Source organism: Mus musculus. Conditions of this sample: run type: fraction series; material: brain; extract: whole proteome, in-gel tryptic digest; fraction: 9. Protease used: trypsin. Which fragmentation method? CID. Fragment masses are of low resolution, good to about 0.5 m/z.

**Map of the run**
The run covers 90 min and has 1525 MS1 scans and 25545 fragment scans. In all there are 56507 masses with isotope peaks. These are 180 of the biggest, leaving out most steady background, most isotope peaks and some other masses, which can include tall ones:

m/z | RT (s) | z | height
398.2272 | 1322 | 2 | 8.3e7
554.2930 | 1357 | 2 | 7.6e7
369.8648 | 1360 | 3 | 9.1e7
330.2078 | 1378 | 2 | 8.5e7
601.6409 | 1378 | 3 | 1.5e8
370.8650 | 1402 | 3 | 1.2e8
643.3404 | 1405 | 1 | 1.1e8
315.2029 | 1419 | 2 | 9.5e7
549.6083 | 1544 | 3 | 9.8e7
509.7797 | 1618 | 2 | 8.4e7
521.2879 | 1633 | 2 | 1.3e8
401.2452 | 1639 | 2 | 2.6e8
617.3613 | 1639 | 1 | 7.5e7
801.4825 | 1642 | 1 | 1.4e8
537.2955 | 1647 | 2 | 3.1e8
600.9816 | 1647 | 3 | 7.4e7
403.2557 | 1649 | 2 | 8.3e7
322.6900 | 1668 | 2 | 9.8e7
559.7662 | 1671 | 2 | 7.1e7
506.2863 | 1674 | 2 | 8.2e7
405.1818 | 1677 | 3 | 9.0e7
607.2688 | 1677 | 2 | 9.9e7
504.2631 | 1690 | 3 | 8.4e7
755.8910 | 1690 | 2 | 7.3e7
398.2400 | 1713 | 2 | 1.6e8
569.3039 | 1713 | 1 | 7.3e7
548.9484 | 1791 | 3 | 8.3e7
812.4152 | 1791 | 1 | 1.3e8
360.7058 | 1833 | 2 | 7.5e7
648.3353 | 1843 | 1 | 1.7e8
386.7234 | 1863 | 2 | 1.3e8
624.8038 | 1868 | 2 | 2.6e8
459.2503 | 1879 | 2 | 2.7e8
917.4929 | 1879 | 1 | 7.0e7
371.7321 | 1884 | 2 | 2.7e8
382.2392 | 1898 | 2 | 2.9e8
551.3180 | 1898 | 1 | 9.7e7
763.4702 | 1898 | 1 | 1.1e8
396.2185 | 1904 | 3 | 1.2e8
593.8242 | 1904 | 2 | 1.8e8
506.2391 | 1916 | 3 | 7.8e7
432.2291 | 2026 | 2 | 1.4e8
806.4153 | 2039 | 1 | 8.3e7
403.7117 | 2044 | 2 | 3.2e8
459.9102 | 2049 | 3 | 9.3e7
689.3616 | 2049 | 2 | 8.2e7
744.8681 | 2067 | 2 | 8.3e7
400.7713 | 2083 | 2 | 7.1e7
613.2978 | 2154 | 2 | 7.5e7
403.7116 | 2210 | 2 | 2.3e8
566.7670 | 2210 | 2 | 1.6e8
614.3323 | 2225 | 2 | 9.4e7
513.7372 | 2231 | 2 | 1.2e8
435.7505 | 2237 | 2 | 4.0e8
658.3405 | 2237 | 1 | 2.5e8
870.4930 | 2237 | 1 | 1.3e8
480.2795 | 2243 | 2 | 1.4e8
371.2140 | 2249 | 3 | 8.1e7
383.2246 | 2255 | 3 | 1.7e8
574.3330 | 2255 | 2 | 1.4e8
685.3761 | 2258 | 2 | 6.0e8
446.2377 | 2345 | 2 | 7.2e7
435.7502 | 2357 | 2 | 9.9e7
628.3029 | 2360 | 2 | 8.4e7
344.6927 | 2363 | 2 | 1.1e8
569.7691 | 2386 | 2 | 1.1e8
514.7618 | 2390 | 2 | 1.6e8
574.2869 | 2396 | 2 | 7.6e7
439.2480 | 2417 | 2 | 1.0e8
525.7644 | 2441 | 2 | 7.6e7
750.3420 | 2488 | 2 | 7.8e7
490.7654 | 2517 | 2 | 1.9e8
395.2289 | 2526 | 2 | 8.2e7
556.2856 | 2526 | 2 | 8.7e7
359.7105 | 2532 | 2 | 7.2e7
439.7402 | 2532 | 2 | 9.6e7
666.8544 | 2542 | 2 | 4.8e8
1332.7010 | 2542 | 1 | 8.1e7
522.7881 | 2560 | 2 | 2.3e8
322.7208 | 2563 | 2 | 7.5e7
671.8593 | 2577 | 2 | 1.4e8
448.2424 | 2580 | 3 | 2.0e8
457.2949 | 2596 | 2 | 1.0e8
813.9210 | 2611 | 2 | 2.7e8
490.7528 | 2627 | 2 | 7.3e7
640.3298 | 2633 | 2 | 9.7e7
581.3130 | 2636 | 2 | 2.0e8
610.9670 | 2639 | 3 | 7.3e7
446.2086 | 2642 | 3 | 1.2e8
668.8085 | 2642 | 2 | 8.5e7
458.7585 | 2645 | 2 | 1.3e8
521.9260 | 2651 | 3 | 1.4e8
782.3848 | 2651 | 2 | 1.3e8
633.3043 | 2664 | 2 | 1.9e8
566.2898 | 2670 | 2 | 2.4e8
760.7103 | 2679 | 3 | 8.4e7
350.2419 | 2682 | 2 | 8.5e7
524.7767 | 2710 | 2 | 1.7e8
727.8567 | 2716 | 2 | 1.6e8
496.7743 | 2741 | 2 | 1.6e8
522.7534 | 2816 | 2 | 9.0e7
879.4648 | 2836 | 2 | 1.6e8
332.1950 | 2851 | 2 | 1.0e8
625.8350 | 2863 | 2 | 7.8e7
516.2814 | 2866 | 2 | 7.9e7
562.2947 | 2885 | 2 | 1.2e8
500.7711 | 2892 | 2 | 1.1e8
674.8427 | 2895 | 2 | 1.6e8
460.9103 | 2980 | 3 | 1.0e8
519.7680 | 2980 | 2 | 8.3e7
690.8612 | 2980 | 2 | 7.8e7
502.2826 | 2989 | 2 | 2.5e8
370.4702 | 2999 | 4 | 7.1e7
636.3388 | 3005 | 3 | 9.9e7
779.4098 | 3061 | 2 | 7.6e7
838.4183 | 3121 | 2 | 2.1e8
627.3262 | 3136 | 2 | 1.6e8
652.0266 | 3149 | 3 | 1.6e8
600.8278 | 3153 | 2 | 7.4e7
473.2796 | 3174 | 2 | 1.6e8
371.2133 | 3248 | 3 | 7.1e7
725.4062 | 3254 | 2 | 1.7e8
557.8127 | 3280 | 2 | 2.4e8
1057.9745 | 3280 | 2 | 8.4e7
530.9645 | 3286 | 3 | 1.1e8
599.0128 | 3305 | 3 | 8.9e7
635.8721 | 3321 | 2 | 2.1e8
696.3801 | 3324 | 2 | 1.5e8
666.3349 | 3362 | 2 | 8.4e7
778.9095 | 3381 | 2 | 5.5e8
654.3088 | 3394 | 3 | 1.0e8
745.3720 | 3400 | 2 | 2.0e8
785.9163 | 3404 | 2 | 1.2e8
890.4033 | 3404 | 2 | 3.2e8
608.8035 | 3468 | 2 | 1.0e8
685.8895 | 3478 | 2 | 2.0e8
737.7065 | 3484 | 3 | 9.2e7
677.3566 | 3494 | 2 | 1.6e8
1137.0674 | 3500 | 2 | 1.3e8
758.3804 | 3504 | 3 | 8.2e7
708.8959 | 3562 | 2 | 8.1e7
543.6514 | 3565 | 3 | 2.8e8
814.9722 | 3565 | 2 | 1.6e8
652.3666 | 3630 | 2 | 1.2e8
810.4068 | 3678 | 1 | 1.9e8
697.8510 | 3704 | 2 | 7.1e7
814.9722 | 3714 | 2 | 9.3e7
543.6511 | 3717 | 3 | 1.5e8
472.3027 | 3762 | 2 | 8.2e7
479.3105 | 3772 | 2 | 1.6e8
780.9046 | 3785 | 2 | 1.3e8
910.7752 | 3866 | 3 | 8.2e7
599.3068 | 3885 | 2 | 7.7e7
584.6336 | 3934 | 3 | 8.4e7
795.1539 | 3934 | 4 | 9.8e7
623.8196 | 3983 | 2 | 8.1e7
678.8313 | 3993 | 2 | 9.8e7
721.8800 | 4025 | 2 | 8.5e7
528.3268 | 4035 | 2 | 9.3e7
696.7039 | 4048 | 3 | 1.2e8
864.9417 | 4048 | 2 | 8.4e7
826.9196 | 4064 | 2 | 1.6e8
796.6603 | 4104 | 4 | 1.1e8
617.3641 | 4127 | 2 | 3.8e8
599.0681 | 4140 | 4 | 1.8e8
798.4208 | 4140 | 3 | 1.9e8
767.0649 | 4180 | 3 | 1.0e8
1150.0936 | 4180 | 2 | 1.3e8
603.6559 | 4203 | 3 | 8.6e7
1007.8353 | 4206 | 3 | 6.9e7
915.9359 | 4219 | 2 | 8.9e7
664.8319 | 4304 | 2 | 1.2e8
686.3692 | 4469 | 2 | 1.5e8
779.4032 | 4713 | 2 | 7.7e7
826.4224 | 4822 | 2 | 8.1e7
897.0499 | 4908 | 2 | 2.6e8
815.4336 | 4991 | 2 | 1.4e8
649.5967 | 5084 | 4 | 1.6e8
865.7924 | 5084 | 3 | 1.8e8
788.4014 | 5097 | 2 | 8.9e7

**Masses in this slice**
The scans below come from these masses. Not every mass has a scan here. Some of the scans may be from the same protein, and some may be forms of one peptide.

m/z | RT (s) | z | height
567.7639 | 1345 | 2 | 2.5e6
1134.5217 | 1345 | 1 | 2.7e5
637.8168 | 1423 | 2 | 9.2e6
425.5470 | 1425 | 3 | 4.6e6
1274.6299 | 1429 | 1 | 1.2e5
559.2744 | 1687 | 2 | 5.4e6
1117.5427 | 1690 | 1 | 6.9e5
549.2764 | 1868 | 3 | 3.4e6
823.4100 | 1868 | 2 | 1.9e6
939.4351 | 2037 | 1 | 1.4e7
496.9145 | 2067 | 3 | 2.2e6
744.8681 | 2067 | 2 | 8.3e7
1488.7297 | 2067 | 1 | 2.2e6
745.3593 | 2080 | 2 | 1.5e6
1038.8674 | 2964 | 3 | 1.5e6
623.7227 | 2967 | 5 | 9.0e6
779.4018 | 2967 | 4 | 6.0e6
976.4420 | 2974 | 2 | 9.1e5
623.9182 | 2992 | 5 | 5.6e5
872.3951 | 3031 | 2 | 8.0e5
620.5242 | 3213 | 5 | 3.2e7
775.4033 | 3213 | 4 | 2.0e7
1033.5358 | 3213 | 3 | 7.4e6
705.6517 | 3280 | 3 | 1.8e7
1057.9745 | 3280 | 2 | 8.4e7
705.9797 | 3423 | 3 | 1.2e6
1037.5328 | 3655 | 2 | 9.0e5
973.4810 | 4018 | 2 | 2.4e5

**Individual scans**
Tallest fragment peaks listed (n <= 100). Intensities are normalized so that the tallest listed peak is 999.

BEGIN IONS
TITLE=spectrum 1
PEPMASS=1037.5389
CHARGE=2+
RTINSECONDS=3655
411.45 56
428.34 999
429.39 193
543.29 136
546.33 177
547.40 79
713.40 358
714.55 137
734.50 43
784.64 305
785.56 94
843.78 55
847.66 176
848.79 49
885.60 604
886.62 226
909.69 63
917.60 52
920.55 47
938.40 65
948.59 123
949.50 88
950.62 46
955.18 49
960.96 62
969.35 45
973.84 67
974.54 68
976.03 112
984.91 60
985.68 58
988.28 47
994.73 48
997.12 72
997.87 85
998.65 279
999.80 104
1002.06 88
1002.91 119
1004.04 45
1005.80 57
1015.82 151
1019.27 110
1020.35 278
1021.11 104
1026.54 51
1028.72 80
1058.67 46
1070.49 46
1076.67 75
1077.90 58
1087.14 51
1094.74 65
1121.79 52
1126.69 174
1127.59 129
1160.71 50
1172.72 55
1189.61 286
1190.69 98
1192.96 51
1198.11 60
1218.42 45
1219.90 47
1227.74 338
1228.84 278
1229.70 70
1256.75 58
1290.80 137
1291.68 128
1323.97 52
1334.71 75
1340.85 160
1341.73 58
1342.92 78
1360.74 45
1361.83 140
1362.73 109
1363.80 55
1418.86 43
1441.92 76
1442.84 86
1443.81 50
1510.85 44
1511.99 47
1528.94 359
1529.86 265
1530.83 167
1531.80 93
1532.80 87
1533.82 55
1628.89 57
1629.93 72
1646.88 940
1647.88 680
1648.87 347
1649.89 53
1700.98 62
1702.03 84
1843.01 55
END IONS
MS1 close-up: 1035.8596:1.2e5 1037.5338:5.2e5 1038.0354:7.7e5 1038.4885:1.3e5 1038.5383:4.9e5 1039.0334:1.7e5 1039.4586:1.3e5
Putative IDs: {"KAC[Carbamidomethyl]GD[Methyl]STLTQITAGLDPVGR": "weak", "K[Methyl]AC[Carbamidomethyl]GDSTLTQITAGLDPVGR": "weak"}
Same sequence; the site is what is uncertain.
From: Guanine nucleotide-binding protein G(I)/G(S)/G(T) subunit beta-2 (Gnb2, P62880)
Peak annotations, taking the likeliest candidate:
| m/z | ion |
|---|---|
| 428.34 | y4 |
| 429.39 | y4 iso1 |
| 543.29 | y5 |
| 546.33 | b5 |
| 547.40 | b5 iso1 |
| 713.40 | y7 |
| 714.55 | y7 iso1 |
| 734.50 | b7 |
| 784.64 | y8 |
| 785.56 | y8 iso1 |
| 847.66 | b8 |
| 848.79 | b8 iso1 |
| 885.60 | y9 |
| 886.62 | y9 iso1 |
| 920.55 | a9 |
| 948.59 | b9 |
| 949.50 | b9 iso1 |
| 998.65 | y10 |
| 999.80 | y10 iso1 |
| 1028.72 | p-H2O^2 |
| 1058.67 | b10-H2O |
| 1076.67 | b10 |
| 1126.69 | y11 |
| 1127.59 | y11 iso1 |
| 1172.72 | b11-NH3 |
| 1189.61 | b11 |
| 1190.69 | b11 iso1 |
| 1227.74 | y12 |
| 1228.84 | y12 iso1 |
| 1290.80 | b12 |
| 1291.68 | b12 iso1 |
| 1340.85 | y13 |
| 1341.73 | y13 iso1 |
| 1361.83 | b13 |
| 1362.73 | b13 iso1 |
| 1418.86 | b14 |
| 1441.92 | y14 |
| 1510.85 | y15-H2O |
| 1528.94 | y15 |
| 1529.86 | y15 iso1 |
| 1628.89 | b16-H2O |
| 1629.93 | b16-NH3 |
| 1646.88 | b16 |
| 1647.88 | b16 iso1 |
| 1843.01 | b18 |

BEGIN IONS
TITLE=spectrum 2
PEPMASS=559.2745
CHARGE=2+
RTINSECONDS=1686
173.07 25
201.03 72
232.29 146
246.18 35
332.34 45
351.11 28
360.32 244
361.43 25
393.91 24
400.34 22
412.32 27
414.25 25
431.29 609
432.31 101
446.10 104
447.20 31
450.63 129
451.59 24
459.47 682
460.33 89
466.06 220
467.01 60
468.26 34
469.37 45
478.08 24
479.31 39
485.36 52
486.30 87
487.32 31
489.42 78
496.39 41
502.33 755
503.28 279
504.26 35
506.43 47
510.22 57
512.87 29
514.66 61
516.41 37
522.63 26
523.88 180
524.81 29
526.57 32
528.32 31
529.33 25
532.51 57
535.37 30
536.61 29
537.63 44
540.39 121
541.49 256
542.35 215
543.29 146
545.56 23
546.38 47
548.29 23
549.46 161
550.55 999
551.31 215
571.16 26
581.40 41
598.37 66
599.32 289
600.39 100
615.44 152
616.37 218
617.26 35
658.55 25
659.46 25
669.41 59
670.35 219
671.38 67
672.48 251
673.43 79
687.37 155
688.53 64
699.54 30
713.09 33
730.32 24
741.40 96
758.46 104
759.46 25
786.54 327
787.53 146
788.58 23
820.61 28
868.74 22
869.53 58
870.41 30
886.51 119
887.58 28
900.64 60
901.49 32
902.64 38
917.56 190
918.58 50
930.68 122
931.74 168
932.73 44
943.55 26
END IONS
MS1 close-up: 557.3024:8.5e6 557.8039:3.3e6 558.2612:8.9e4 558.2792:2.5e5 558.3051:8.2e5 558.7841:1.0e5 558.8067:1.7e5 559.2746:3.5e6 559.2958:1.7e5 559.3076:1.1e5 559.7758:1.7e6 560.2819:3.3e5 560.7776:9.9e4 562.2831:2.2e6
Putative IDs: {"AEMNGLAAQGR": "very strong"}
From: Fructose-bisphosphate aldolase C (Aldoc, P05063)
Peak annotations:
| m/z | ion |
|---|---|
| 232.29 | y2 |
| 360.32 | y3 |
| 361.43 | y3 iso1 |
| 414.25 | y4-NH3 |
| 431.29 | y4 |
| 432.31 | y4 iso1 |
| 459.47 | y9^2 |
| 486.30 | b5-NH3 |
| 487.32 | b5-NH3 iso1 |
| 502.33 | y5 |
| 503.28 | b5 |
| 504.26 | b5 iso1 |
| 523.88 | y10^2 |
| 550.55 | p-H2O^2 |
| 599.32 | b6-NH3 |
| 600.39 | b6-NH3 iso1 |
| 615.44 | y6 |
| 616.37 | b6 |
| 617.26 | b6 iso1 |
| 669.41 | b7-H2O |
| 670.35 | b7-NH3 |
| 671.38 | b7-NH3 iso1 |
| 672.48 | y7 |
| 673.43 | y7 iso1 |
| 687.37 | b7 |
| 688.53 | b7 iso1 |
| 741.40 | b8-NH3 |
| 758.46 | b8 |
| 759.46 | b8 iso1 |
| 786.54 | y8 |
| 787.53 | y8 iso1 |
| 869.53 | b9-NH3 |
| 870.41 | b9-NH3 iso1 |
| 886.51 | b9 |
| 887.58 | b9 iso1 |
| 917.56 | y9 |
| 918.58 | y9 iso1 |
| 943.55 | b10 |

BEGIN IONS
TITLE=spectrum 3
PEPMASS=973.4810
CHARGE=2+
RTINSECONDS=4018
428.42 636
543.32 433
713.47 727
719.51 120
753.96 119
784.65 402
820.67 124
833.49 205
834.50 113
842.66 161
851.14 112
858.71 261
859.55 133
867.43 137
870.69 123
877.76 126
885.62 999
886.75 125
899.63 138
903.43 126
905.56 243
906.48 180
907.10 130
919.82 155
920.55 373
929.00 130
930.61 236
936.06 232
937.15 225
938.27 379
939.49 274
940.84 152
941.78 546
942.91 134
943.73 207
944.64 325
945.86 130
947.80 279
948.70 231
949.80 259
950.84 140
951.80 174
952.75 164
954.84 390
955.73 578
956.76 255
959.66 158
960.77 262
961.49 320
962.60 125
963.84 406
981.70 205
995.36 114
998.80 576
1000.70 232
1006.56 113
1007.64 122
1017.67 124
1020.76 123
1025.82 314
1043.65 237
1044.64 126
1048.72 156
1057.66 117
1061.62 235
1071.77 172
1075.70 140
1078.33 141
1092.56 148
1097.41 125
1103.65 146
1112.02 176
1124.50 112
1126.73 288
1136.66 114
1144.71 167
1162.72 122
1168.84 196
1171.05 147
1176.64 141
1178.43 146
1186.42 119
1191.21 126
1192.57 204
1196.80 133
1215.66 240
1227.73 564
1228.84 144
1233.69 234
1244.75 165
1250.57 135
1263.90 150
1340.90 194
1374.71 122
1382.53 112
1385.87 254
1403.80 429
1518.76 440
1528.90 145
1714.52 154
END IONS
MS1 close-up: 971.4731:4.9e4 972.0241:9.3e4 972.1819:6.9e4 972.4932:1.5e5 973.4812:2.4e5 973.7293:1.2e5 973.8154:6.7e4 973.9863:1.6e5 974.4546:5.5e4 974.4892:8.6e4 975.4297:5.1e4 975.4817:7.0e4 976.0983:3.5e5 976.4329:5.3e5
Putative IDs: unknown

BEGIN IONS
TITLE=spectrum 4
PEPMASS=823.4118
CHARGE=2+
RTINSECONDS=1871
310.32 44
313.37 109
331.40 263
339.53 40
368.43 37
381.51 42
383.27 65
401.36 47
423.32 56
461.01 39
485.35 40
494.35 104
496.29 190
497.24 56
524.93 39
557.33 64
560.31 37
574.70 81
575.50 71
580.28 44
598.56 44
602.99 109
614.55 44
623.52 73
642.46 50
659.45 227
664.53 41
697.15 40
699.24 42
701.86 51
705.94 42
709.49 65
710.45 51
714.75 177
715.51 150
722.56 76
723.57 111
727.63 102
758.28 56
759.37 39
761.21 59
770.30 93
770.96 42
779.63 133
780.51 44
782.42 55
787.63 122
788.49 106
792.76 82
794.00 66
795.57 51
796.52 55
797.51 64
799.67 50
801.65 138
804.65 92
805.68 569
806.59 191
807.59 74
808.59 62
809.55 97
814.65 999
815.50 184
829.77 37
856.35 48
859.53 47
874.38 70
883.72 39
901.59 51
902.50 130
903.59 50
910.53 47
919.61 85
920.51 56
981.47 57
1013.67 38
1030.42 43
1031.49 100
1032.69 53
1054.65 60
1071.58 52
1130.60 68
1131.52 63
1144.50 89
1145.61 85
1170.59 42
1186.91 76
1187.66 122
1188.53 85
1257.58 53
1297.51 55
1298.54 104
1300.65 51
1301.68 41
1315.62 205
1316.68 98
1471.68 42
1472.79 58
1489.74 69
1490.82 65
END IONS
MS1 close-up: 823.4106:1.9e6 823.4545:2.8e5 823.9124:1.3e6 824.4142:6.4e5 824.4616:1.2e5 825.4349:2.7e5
Putative IDs: {"LSQIGVENTEEN[Deamidated]RR": "very strong"}
From: Fructose-bisphosphate aldolase C (Aldoc, P05063)
Peak annotations:
| m/z | ion |
|---|---|
| 313.37 | y2-H2O |
| 331.40 | y2 |
| 574.70 | y9^2 |
| 598.56 | b6 |
| 602.99 | y10^2 |
| 659.45 | y11^2 |
| 709.49 | b7-H2O |
| 714.75 | y12-H2O^2 |
| 723.57 | y12^2 |
| 727.63 | b7 |
| 787.63 | y6-H2O |
| 805.68 | y6 |
| 806.59 | y6 iso1 |
| 814.65 | p-H2O^2 |
| 901.59 | y7-H2O |
| 902.50 | y7-NH3 |
| 903.59 | y7-NH3 iso1 |
| 919.61 | y7 |
| 920.51 | y7 iso1 |
| 1054.65 | b10-NH3 |
| 1071.58 | b10 |
| 1130.60 | y9-NH3 |
| 1187.66 | y10-NH3 |
| 1188.53 | y10-NH3 iso1 |
| 1315.62 | b12 |
| 1316.68 | b12 iso1 |

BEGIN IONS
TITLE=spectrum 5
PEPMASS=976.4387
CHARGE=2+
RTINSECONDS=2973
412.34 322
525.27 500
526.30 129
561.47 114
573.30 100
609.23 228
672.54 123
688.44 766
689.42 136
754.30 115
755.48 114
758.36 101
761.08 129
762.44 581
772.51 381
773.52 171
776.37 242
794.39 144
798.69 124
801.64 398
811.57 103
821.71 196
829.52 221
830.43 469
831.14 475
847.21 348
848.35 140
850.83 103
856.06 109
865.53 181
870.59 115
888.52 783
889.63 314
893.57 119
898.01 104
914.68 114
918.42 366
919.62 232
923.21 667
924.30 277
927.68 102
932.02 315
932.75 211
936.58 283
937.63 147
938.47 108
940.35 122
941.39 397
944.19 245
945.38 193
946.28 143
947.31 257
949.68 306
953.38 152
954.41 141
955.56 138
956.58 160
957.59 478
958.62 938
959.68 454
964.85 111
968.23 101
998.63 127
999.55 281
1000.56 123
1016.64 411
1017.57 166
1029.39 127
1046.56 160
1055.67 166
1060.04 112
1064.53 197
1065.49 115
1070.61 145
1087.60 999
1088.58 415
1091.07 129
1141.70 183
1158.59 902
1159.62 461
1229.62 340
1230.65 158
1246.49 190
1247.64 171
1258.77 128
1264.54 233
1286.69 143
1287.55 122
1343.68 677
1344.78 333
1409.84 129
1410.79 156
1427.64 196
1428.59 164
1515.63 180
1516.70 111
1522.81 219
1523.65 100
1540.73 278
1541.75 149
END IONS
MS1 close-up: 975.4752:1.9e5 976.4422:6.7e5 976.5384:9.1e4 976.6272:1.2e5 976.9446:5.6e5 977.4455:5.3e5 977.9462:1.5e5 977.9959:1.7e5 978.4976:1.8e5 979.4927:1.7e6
Putative IDs: {"YEGSGDGGAAAQSLYIANHA": "very strong"}
From: Fructose-bisphosphate aldolase C (Aldoc, P05063)
Peak annotations:
| m/z | ion |
|---|---|
| 412.34 | y4 |
| 525.27 | y5 |
| 526.30 | y5 iso1 |
| 609.23 | b6 |
| 672.54 | y14^2 |
| 688.44 | y6 |
| 689.42 | y6 iso1 |
| 758.36 | y16^2 |
| 776.37 | b9-H2O |
| 794.39 | b9 |
| 801.64 | y7 |
| 830.43 | y18^2 |
| 865.53 | b10 |
| 888.52 | y8 |
| 889.63 | y8 iso1 |
| 918.42 | b11-H2O |
| 932.02 | b19^2 |
| 936.58 | b11 |
| 937.63 | b11 iso1 |
| 999.55 | y9-NH3 |
| 1000.56 | y9-NH3 iso1 |
| 1016.64 | y9 |
| 1017.57 | y9 iso1 |
| 1046.56 | b12-H2O |
| 1064.53 | b12 |
| 1065.49 | b12 iso1 |
| 1070.61 | y10-NH3 |
| 1087.60 | y10 |
| 1088.58 | y10 iso1 |
| 1158.59 | y11 |
| 1159.62 | y11 iso1 |
| 1229.62 | y12 |
| 1230.65 | y12 iso1 |
| 1246.49 | b14-H2O |
| 1247.64 | b14-H2O iso1 |
| 1264.54 | b14 |
| 1286.69 | y13 |
| 1287.55 | y13 iso1 |
| 1343.68 | y14 |
| 1344.78 | y14 iso1 |
| 1427.64 | b15 |
| 1428.59 | b15 iso1 |
| 1515.63 | y16 |
| 1516.70 | y16 iso1 |
| 1522.81 | b16-H2O |
| 1523.65 | b16-H2O iso1 |
| 1540.73 | b16 |
| 1541.75 | b16 iso1 |

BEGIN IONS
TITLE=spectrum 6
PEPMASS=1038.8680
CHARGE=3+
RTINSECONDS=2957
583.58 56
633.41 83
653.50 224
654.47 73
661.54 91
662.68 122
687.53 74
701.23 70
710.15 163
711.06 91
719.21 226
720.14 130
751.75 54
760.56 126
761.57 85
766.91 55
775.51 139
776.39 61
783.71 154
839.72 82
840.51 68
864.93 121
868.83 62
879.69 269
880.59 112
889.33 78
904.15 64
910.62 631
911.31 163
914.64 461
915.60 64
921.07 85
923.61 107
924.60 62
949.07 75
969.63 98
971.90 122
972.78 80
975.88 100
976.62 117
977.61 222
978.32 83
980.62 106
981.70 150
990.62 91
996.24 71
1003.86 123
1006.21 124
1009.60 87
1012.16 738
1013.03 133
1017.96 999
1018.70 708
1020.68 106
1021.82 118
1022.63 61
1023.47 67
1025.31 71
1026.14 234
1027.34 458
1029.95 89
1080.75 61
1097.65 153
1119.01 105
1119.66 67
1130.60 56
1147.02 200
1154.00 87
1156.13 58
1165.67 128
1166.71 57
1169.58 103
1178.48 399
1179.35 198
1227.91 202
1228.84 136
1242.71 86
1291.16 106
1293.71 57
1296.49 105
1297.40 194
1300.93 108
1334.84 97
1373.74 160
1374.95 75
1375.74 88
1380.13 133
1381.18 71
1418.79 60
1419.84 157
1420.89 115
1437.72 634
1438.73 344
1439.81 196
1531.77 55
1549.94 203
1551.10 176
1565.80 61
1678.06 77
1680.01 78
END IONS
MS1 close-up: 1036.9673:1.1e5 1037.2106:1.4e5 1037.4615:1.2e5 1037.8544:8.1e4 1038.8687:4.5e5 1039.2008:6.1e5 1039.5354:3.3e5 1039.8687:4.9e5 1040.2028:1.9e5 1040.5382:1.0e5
Putative IDs: {"ALSDHHVYLEGTLLKPNM[Oxidation]VTPGHAC[Carbamidomethyl]PIK": "very strong"}
From: Fructose-bisphosphate aldolase C (Aldoc, P05063)
Peak annotations:
| m/z | ion |
|---|---|
| 583.58 | b10^2 |
| 661.54 | b6 |
| 662.68 | b12^2 |
| 719.21 | b13^2 |
| 760.56 | b7 |
| 775.51 | b14^2 |
| 783.71 | y14^2 |
| 839.72 | b15^2 |
| 879.69 | y8 |
| 880.59 | y8 iso1 |
| 910.62 | y24^3 |
| 923.61 | b8 |
| 924.60 | b8 iso1 |
| 975.88 | y18^2 |
| 980.62 | y9 |
| 1018.70 | b18^2 |
| 1119.01 | b20^2 |
| 1165.67 | b10 |
| 1166.71 | b10 iso1 |
| 1178.48 | y21^2 |
| 1227.91 | y22^2 |
| 1296.49 | y23^2 |
| 1380.13 | b25^2 |
| 1418.79 | b13-H2O |
| 1437.72 | y13 |
| 1438.73 | y13 iso1 |
| 1549.94 | b14 |
| 1551.10 | b14 iso1 |
| 1565.80 | y14 |
| 1678.06 | b15 |

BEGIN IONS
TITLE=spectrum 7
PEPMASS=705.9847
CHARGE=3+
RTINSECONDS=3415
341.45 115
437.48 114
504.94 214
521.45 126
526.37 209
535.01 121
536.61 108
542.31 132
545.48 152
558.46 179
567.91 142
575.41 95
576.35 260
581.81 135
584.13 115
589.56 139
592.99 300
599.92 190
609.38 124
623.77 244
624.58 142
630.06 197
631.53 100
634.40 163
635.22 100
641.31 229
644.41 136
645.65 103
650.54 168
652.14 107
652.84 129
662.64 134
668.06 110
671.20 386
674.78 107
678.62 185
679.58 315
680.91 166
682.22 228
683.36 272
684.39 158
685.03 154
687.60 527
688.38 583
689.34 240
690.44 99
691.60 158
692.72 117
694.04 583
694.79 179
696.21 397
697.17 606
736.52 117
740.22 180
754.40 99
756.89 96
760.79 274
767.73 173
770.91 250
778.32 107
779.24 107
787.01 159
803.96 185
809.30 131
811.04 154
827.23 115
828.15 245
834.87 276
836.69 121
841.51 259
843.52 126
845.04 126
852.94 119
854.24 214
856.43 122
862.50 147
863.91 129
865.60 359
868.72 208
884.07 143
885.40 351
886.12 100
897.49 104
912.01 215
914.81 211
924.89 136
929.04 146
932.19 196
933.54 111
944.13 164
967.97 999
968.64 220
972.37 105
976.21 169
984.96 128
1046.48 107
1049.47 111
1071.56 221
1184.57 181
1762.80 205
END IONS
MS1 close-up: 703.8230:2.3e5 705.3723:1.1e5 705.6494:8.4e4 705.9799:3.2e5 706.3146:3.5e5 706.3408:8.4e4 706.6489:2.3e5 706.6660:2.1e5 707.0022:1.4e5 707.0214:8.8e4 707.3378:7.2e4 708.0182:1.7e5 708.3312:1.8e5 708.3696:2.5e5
Compared with scan 5, this peptide measures about 164.07 Da heavier. The peaks in common include scan 5's b6 and b10. Shifted by that mass, divided by the ion's charge: that scan's y4 to 576.35 (y5 here), y14^2 to 754.40 (y15^2 here).
Putative IDs: {"YEGSGDGGAAAQSLYIAN[Deamidated]HAY": "weak", "YEGSGDGGAAAQSLYIANHAY isolated at M+1": "very weak", "YEGSGDGGAAAQ[Deamidated]SLYIANHAY": "very weak"}
From: Fructose-bisphosphate aldolase C (Aldoc, P05063)
Peak annotations, taking the likeliest candidate:
| m/z | ion |
|---|---|
| 576.35 | y5 |
| 609.38 | b6 |
| 671.20 | y6-H2O |
| 688.38 | y13-H2O^2 |
| 697.17 | y13^2 |
| 754.40 | y15^2 |
| 770.91 | b16^2 |
| 863.91 | b18^2 |
| 865.60 | b10 |
| 884.07 | y18^2 |
| 967.97 | b20^2 |

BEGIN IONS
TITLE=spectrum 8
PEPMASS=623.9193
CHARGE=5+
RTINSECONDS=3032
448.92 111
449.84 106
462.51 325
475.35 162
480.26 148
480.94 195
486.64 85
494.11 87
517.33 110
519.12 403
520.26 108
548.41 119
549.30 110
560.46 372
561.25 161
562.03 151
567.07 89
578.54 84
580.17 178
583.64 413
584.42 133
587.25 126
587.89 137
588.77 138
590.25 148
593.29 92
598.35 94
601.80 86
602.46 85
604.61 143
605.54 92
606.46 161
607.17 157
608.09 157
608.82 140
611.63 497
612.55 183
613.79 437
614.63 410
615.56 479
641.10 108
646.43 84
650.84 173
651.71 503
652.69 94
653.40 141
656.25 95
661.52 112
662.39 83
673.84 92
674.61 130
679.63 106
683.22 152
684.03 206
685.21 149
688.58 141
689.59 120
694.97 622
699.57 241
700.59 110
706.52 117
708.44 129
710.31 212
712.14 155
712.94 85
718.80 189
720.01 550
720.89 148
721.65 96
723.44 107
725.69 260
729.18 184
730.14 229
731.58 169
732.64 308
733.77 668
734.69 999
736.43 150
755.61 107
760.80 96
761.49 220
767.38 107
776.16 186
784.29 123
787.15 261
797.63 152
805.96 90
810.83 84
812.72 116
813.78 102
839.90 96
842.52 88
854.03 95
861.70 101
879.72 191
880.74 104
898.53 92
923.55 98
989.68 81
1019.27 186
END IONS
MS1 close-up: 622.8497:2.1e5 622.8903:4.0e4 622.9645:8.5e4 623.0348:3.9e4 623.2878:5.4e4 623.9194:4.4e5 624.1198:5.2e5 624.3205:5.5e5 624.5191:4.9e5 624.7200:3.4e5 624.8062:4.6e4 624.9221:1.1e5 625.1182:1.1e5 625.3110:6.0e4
Putative IDs: {"ALSDHHVYLEGTLLKPN[Deamidated]M[Oxidation]VTPGHAC[Carbamidomethyl]PIK": "strong"}
From: Fructose-bisphosphate aldolase C (Aldoc, P05063)
Peak annotations:
| m/z | ion |
|---|---|
| 462.51 | b8^2 |
| 517.33 | y4 |
| 519.12 | b9^2 |
| 583.64 | b10^2 |
| 613.79 | y11^2 |
| 720.01 | y13^2 |
| 923.55 | b8 |

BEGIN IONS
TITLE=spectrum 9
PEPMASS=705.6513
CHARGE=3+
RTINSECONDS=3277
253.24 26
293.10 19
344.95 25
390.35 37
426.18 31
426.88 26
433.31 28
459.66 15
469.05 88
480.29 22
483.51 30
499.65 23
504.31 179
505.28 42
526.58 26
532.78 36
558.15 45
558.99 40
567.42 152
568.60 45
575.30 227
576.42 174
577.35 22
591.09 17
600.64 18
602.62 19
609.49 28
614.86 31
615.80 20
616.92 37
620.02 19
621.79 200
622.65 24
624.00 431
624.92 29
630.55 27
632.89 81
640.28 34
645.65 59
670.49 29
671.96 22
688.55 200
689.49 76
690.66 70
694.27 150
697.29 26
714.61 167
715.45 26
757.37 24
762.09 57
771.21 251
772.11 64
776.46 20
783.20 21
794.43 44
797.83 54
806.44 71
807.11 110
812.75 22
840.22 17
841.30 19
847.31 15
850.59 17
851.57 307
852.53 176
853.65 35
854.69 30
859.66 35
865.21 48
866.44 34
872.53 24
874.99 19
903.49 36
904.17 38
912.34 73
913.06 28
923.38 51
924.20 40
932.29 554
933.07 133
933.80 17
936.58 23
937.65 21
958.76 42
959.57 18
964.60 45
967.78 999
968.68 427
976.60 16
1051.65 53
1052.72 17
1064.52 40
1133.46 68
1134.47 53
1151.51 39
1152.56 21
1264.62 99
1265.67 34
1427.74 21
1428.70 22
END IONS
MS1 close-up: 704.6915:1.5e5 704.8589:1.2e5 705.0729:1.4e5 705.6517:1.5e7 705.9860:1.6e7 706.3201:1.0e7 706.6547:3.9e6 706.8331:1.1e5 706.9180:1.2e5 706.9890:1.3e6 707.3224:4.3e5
Against scan 5, the neutral mass is about 163.07 Da heavier. The peaks in common include that scan's b9, b11, b12, b14, b15 and b19^2. Shifted by that mass: that scan's y4 to 575.30 (y5 here), y6 to 851.57 (y7 here), y7 to 964.60 (y8 here), y8 to 1051.65 (y9 here).
Putative IDs: {"YEGSGDGGAAAQSLYIANHAY": "very strong"}
From: Fructose-bisphosphate aldolase C (Aldoc, P05063)
Peak annotations:
| m/z | ion |
|---|---|
| 253.24 | y2 |
| 390.35 | y3 |
| 433.31 | b10^2 |
| 469.05 | b11^2 |
| 504.31 | y4 |
| 505.28 | y4 iso1 |
| 532.78 | b12^2 |
| 567.42 | b13-H2O^2 |
| 575.30 | y5 |
| 624.00 | b14-H2O^2 |
| 632.89 | b14^2 |
| 688.55 | y6 or y13-NH3^2 |
| 714.61 | b15^2 |
| 771.21 | b16^2 |
| 794.43 | b9 |
| 806.44 | b17^2 |
| 851.57 | y7 |
| 852.53 | y7 iso1 |
| 932.29 | b19^2 |
| 936.58 | b11 |
| 964.60 | y8 |
| 967.78 | b20^2 |
| 1051.65 | y9 |
| 1052.72 | y9 iso1 |
| 1064.52 | b12 |
| 1151.51 | b13 |
| 1152.56 | b13 iso1 |
| 1264.62 | b14 |
| 1265.67 | b14 iso1 |
| 1427.74 | b15 |
| 1428.70 | b15 iso1 |

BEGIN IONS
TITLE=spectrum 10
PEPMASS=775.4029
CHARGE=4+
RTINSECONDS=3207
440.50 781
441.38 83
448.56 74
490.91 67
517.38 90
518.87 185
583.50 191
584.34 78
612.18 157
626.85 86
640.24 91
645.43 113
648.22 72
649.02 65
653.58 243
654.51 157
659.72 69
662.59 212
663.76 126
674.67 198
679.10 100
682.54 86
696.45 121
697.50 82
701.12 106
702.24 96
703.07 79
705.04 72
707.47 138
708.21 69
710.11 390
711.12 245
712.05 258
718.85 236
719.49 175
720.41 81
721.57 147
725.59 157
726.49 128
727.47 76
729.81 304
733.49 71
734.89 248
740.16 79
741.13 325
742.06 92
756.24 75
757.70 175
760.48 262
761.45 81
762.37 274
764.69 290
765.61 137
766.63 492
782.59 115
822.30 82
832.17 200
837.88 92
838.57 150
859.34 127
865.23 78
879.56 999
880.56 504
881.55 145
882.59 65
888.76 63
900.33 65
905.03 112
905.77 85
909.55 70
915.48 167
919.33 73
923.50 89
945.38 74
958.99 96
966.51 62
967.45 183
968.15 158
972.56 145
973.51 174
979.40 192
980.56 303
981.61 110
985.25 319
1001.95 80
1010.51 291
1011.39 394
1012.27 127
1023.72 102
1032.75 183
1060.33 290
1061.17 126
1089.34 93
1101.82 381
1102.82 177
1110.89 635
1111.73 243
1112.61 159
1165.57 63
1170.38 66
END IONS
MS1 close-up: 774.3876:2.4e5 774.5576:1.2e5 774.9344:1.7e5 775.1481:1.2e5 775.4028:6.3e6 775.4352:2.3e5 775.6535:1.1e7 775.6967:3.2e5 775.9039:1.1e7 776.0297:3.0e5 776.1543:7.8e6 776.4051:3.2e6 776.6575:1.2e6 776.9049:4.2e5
Compared with scan 6, the neutral mass is about 16.00 Da lighter. Recurring here: scan 6's b7, b8, b10, b10^2, b12^2, y8 and y9. Moved by the same mass, divided by the ion's charge: that scan's b20^2 to 1110.89, y21^2 to 1170.38.
Putative IDs: {"ALSDHHVYLEGTLLKPNMVTPGHAC[Carbamidomethyl]PIK": "very strong"}
From: Fructose-bisphosphate aldolase C (Aldoc, P05063)
Peak annotations:
| m/z | ion |
|---|---|
| 440.50 | y8^2 |
| 490.91 | y9^2 |
| 517.38 | y4 |
| 518.87 | b9^2 |
| 583.50 | b10^2 |
| 662.59 | b12^2 |
| 707.47 | y6-H2O or b19^3 |
| 725.59 | y6 |
| 741.13 | b20^3 |
| 760.48 | b7 |
| 761.45 | b7 iso1 |
| 766.63 | b14-H2O^2 or y14-H2O^2 |
| 782.59 | y7 |
| 832.17 | y15^2 |
| 879.56 | y8 |
| 880.56 | y8 iso1 |
| 888.76 | y16^2 |
| 923.50 | b8 |
| 945.38 | b17^2 |
| 980.56 | y9 |
| 981.61 | y9 iso1 |
| 985.25 | b27^3 |
| 1060.33 | b19^2 |
| 1101.82 | b20-H2O^2 |
| 1110.89 | b20^2 |
| 1165.57 | b10 |
| 1170.38 | y21^2 |

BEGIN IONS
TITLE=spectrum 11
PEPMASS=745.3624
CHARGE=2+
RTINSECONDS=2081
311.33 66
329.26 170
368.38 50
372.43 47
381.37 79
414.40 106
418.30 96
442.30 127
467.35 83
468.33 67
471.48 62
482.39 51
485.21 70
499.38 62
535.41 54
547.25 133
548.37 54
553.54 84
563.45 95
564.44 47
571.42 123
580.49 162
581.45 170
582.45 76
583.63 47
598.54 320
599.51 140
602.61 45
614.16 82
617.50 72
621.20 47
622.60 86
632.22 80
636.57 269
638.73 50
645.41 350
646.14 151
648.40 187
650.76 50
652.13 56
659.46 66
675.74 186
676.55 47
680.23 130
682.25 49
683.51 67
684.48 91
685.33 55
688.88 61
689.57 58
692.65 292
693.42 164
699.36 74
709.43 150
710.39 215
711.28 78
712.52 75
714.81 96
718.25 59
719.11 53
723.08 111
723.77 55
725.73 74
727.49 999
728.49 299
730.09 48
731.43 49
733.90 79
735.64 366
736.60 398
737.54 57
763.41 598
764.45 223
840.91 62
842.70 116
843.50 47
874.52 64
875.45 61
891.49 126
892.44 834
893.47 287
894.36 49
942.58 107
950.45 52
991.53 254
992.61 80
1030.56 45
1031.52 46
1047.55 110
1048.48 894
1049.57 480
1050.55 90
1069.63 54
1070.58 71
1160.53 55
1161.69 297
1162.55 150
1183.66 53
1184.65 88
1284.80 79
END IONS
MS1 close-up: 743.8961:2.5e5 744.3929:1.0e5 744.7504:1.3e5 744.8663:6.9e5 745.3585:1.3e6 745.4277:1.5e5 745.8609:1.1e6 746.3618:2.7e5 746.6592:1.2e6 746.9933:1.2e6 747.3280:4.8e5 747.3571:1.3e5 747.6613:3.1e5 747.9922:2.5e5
Compared with scan 4, this peptide measures about 156.10 Da lighter. Recurring here: scan 4's b6 and b7. Shifted by that mass, divided by the ion's charge: that scan's y7 to 763.41 (y6 here), y12^2 to 645.41 (y11^2 here).
Putative IDs: {"LSQIGVEN[Deamidated]TEENR": "strong"}
From: Fructose-bisphosphate aldolase C (Aldoc, P05063)
Peak annotations:
| m/z | ion |
|---|---|
| 311.33 | b3-H2O |
| 329.26 | b3 |
| 414.40 | a4 |
| 418.30 | y3 |
| 442.30 | b4 |
| 482.39 | b5-NH3 |
| 499.38 | b5 |
| 547.25 | y4 |
| 548.37 | y4 iso1 |
| 580.49 | b6-H2O |
| 581.45 | b6-NH3 or y10^2 |
| 598.54 | b6 |
| 599.51 | b6 iso1 |
| 645.41 | y11^2 |
| 648.40 | y5 |
| 688.88 | y12^2 |
| 709.43 | b7-H2O |
| 710.39 | b7-NH3 |
| 711.28 | b7-NH3 iso1 |
| 727.49 | b7 |
| 728.49 | b7 iso1 |
| 736.60 | p-H2O^2 |
| 763.41 | y6 |
| 764.45 | y6 iso1 |
| 874.52 | y7-H2O |
| 892.44 | y7 |
| 893.47 | y7 iso1 |
| 991.53 | y8 |
| 992.61 | y8 iso1 |
| 1030.56 | y9-H2O |
| 1031.52 | y9-NH3 |
| 1048.48 | y9 |
| 1049.57 | y9 iso1 |
| 1161.69 | y10 |
| 1162.55 | y10 iso1 |
| 1183.66 | b11-H2O |
| 1184.65 | b11-NH3 |

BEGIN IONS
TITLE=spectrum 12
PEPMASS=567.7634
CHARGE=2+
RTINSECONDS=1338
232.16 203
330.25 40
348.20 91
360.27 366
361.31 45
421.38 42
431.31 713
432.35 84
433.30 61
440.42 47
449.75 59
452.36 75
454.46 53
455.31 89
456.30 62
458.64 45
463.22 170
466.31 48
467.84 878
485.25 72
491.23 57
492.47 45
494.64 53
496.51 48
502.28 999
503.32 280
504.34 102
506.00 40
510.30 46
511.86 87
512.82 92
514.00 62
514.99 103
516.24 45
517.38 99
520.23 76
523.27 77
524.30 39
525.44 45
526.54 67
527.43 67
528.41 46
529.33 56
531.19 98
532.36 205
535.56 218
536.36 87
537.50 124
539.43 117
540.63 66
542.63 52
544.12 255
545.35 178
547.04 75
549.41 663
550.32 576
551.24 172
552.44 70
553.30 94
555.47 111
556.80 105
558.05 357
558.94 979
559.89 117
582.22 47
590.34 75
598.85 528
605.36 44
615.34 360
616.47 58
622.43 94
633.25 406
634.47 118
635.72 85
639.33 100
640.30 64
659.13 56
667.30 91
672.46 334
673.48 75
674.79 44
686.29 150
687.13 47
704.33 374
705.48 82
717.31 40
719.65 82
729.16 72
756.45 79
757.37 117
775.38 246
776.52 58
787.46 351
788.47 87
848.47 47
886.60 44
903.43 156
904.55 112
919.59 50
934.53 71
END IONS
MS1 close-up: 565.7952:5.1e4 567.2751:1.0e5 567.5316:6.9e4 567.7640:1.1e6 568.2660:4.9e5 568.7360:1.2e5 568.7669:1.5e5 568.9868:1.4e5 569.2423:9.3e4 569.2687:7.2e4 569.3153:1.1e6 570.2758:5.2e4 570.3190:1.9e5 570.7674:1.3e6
Compared with scan 2, the neutral mass is about 16.98 Da heavier. The peaks in common include that scan's y2, y3, y4, y5, y6 and y7. Shifted by that mass: scan 2's b5 to 520.23, b6 to 633.25, b7 to 704.33, b8 to 775.38, b9 to 903.43.
Putative IDs: {"AEM[Oxidation]N[Deamidated]GLAAQGR": "very strong"}
From: Fructose-bisphosphate aldolase C (Aldoc, P05063)
Peak annotations:
| m/z | ion |
|---|---|
| 232.16 | y2 |
| 330.25 | b3-H2O |
| 348.20 | b3 |
| 360.27 | y3 |
| 361.31 | y3 iso1 |
| 431.31 | y4 |
| 432.35 | y4 iso1 |
| 463.22 | b4 |
| 467.84 | y9^2 |
| 485.25 | y5-NH3 |
| 502.28 | y5 |
| 503.32 | y5 iso1 |
| 520.23 | b5 |
| 532.36 | y10^2 |
| 558.94 | p-H2O^2 |
| 615.34 | y6 |
| 616.47 | y6 iso1 |
| 633.25 | b6 |
| 672.46 | y7 |
| 673.48 | y7 iso1 |
| 686.29 | b7-H2O |
| 687.13 | b7-H2O iso1 |
| 704.33 | b7 |
| 705.48 | b7 iso1 |
| 757.37 | b8-H2O |
| 775.38 | b8 |
| 776.52 | b8 iso1 |
| 787.46 | y8 |
| 788.47 | y8 iso1 |
| 903.43 | b9 |
| 904.55 | b9 iso1 |
| 934.53 | y9 |

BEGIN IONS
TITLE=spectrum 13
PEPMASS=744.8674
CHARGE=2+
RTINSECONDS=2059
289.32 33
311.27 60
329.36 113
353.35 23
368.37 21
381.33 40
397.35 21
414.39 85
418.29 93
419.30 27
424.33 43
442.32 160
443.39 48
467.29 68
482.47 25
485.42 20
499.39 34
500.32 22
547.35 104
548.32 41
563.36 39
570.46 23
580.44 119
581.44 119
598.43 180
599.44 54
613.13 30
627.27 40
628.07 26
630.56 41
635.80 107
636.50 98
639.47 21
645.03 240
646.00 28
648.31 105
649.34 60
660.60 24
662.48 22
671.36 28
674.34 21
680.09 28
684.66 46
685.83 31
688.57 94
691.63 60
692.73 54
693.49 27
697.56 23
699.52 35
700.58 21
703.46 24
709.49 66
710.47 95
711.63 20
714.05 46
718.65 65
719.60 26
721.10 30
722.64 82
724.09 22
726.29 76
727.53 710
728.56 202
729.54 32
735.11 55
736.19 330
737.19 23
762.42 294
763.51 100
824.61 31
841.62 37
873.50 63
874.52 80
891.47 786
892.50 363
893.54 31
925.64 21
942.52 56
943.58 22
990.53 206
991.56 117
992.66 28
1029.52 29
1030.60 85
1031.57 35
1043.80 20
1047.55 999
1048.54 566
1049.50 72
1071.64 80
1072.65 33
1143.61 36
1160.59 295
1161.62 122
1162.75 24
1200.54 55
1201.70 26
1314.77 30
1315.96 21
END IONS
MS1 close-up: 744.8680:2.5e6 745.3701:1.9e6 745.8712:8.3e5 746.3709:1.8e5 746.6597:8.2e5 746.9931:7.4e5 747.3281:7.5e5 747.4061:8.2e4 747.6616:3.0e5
Relative to scan 11, this peptide measures about 0.99 Da lighter. Shared peaks include that scan's b5, b6, b7, y3, y4, y5, y11^2 and y12^2.
Putative IDs: {"LSQIGVENTEENR": "very strong"}
From: Fructose-bisphosphate aldolase C (Aldoc, P05063)
Peak annotations:
| m/z | ion |
|---|---|
| 289.32 | y2 |
| 311.27 | b3-H2O |
| 329.36 | b3 |
| 414.39 | a4 |
| 418.29 | y3 |
| 419.30 | y3 iso1 |
| 424.33 | b4-H2O |
| 442.32 | b4 |
| 443.39 | b4 iso1 |
| 499.39 | b5 |
| 547.35 | y4 |
| 548.32 | y4 iso1 |
| 570.46 | a6 |
| 580.44 | b6-H2O |
| 598.43 | b6 |
| 599.44 | b6 iso1 |
| 645.03 | y11^2 |
| 648.31 | y5 |
| 688.57 | y12^2 |
| 699.52 | a7 |
| 709.49 | b7-H2O |
| 710.47 | b7-NH3 |
| 711.63 | b7-NH3 iso1 |
| 727.53 | b7 |
| 728.56 | b7 iso1 |
| 736.19 | p-H2O^2 |
| 762.42 | y6 |
| 763.51 | y6 iso1 |
| 841.62 | b8 |
| 873.50 | y7-H2O |
| 874.52 | y7-NH3 |
| 891.47 | y7 |
| 892.50 | y7 iso1 |
| 942.52 | b9 |
| 943.58 | b9 iso1 |
| 990.53 | y8 |
| 991.56 | y8 iso1 |
| 1029.52 | y9-H2O |
| 1030.60 | y9-NH3 |
| 1031.57 | y9-NH3 iso1 |
| 1047.55 | y9 |
| 1048.54 | y9 iso1 |
| 1071.64 | b10 |
| 1072.65 | b10 iso1 |
| 1143.61 | y10-NH3 |
| 1160.59 | y10 |
| 1161.62 | y10 iso1 |
| 1314.77 | b12 |
| 1315.96 | b12 iso1 |

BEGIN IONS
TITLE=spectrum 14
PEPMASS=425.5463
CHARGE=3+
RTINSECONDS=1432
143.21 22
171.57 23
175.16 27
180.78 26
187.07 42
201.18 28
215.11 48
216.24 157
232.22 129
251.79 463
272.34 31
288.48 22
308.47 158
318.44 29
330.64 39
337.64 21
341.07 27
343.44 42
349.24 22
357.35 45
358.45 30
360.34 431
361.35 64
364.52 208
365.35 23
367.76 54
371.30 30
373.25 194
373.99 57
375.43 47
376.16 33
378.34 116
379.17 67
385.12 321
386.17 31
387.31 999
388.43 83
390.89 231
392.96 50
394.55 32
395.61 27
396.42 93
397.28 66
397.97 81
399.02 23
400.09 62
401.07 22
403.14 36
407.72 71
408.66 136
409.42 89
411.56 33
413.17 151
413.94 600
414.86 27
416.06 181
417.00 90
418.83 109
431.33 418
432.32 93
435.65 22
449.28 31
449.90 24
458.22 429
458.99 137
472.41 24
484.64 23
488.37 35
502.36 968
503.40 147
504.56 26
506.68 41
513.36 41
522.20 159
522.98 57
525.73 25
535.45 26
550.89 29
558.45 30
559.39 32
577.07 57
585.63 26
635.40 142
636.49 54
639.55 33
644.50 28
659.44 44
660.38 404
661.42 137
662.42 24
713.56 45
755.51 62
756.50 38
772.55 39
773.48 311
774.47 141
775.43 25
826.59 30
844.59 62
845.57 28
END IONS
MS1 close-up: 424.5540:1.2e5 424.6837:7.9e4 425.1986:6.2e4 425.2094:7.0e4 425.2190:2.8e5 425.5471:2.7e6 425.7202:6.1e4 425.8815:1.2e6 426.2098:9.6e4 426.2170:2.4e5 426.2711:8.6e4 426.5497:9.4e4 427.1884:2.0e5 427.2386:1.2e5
Against scan 12, this peptide measures about 140.10 Da heavier. Shared peaks include that scan's y2, y3, y4 and y5. Moved by the same mass: scan 12's b3 to 488.37 (b4 here), b5 to 660.38 (b6 here), b6 to 773.48 (b7 here).
Putative IDs: {"RAEMN[Deamidated]GLAAQGR": "strong"}
From: Fructose-bisphosphate aldolase C (Aldoc, P05063)
Peak annotations:
| m/z | ion |
|---|---|
| 175.16 | y1 |
| 216.24 | y4^2 |
| 232.22 | y2 |
| 251.79 | y5^2 |
| 308.47 | y6^2 |
| 357.35 | b3 |
| 360.34 | y3 |
| 361.35 | y3 iso1 |
| 378.34 | b7-H2O^2 |
| 387.31 | b7^2 |
| 413.94 | b8-H2O^2 |
| 431.33 | y4 |
| 432.32 | y4 iso1 |
| 458.22 | b9^2 |
| 488.37 | b4 |
| 502.36 | y5 |
| 503.40 | y5 iso1 |
| 522.20 | b10^2 |
| 660.38 | b6 |
| 661.42 | b6 iso1 |
| 773.48 | b7 |
| 774.47 | b7 iso1 |

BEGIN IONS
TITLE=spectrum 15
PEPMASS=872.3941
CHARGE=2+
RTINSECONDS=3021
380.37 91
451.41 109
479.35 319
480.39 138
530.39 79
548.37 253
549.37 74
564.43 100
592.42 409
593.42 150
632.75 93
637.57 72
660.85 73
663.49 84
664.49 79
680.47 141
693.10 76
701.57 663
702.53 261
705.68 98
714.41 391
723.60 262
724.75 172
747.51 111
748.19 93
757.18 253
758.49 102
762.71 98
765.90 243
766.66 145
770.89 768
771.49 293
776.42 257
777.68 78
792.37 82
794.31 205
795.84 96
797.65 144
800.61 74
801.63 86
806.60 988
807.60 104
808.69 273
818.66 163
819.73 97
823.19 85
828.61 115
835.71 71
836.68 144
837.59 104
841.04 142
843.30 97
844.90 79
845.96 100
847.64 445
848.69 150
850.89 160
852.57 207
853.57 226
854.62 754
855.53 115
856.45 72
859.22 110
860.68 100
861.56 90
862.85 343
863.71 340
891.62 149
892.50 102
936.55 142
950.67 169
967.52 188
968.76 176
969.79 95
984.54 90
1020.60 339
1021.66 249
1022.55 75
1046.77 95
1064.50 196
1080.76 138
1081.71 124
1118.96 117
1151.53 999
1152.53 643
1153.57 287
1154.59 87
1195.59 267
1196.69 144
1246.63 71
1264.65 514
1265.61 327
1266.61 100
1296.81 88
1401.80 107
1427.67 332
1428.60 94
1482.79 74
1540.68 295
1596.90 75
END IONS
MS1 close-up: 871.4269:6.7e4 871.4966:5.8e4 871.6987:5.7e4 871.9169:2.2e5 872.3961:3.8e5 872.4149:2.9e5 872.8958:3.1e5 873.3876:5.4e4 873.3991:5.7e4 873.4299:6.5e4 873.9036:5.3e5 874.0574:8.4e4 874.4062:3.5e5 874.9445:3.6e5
Compared with scan 5, the neutral mass is about 208.09 Da lighter. Shared peaks include scan 5's b9, b11, b12, b14, b15 and b16. Shifted by that mass: scan 5's y8 to 680.47 (y6 here), y9 to 808.69 (y7 here), y11 to 950.67 (y9 here).
Putative IDs: {"YEGSGDGGAAAQSLYIAN": "strong"}
From: Fructose-bisphosphate aldolase C (Aldoc, P05063)
Peak annotations:
| m/z | ion |
|---|---|
| 663.49 | y6-NH3 |
| 680.47 | y6 |
| 776.42 | b9-H2O |
| 794.31 | b9 |
| 808.69 | y7 |
| 936.55 | b11 |
| 950.67 | y9 |
| 1064.50 | b12 |
| 1151.53 | b13 |
| 1152.53 | b13 iso1 |
| 1246.63 | b14-H2O |
| 1264.65 | b14 |
| 1265.61 | b14 iso1 |
| 1427.67 | b15 |
| 1428.60 | b15 iso1 |
| 1540.68 | b16 |

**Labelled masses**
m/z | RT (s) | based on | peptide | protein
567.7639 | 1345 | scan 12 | AEM[Oxidation]N[Deamidated]GLAAQGR | Aldoc
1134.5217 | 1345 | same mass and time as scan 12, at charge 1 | AEM[Oxidation]N[Deamidated]GLAAQGR | Aldoc
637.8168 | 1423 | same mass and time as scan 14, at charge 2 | RAEMN[Deamidated]GLAAQGR | Aldoc
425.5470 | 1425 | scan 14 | RAEMN[Deamidated]GLAAQGR | Aldoc
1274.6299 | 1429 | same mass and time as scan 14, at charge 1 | RAEMN[Deamidated]GLAAQGR | Aldoc
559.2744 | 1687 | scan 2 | AEMNGLAAQGR | Aldoc
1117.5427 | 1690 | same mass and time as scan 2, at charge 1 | AEMNGLAAQGR | Aldoc
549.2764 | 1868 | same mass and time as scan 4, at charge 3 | LSQIGVENTEEN[Deamidated]RR | Aldoc
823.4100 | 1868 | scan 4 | LSQIGVENTEEN[Deamidated]RR | Aldoc
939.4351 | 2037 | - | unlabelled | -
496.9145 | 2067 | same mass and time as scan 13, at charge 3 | LSQIGVENTEENR | Aldoc
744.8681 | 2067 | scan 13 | LSQIGVENTEENR | Aldoc
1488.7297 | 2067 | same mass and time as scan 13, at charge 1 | LSQIGVENTEENR | Aldoc
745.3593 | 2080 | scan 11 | LSQIGVEN[Deamidated]TEENR | Aldoc
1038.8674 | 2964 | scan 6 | ALSDHHVYLEGTLLKPNM[Oxidation]VTPGHAC[Carbamidomethyl]PIK | Aldoc
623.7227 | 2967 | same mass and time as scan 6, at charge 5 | ALSDHHVYLEGTLLKPNM[Oxidation]VTPGHAC[Carbamidomethyl]PIK | Aldoc
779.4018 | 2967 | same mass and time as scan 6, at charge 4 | ALSDHHVYLEGTLLKPNM[Oxidation]VTPGHAC[Carbamidomethyl]PIK | Aldoc
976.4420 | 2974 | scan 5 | YEGSGDGGAAAQSLYIANHA | Aldoc
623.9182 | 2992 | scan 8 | ALSDHHVYLEGTLLKPN[Deamidated]M[Oxidation]VTPGHAC[Carbamidomethyl]PIK | Aldoc
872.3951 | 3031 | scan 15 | YEGSGDGGAAAQSLYIAN | Aldoc
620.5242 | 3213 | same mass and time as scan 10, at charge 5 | ALSDHHVYLEGTLLKPNMVTPGHAC[Carbamidomethyl]PIK | Aldoc
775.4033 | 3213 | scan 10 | ALSDHHVYLEGTLLKPNMVTPGHAC[Carbamidomethyl]PIK | Aldoc
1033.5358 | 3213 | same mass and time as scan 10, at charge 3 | ALSDHHVYLEGTLLKPNMVTPGHAC[Carbamidomethyl]PIK | Aldoc
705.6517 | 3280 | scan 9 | YEGSGDGGAAAQSLYIANHAY | Aldoc
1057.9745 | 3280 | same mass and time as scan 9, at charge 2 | YEGSGDGGAAAQSLYIANHAY | Aldoc
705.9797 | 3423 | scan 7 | YEGSGDGGAAAQSLYIAN[Deamidated]HAY (modification uncertain) | Aldoc
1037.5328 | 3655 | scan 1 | KAC[Carbamidomethyl]GD[Methyl]STLTQITAGLDPVGR (site uncertain) | Gnb2
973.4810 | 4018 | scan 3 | unlabelled | -

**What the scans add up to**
- Scans 2, 4, 5, 6, 7, 8, 9, 10, 11, 12, 13, 14 and 15: 8 peptides of Fructose-bisphosphate aldolase C (Aldoc, P05063). These scans cover residues 44-57, 216-243 and 331-363 of its 363 residues.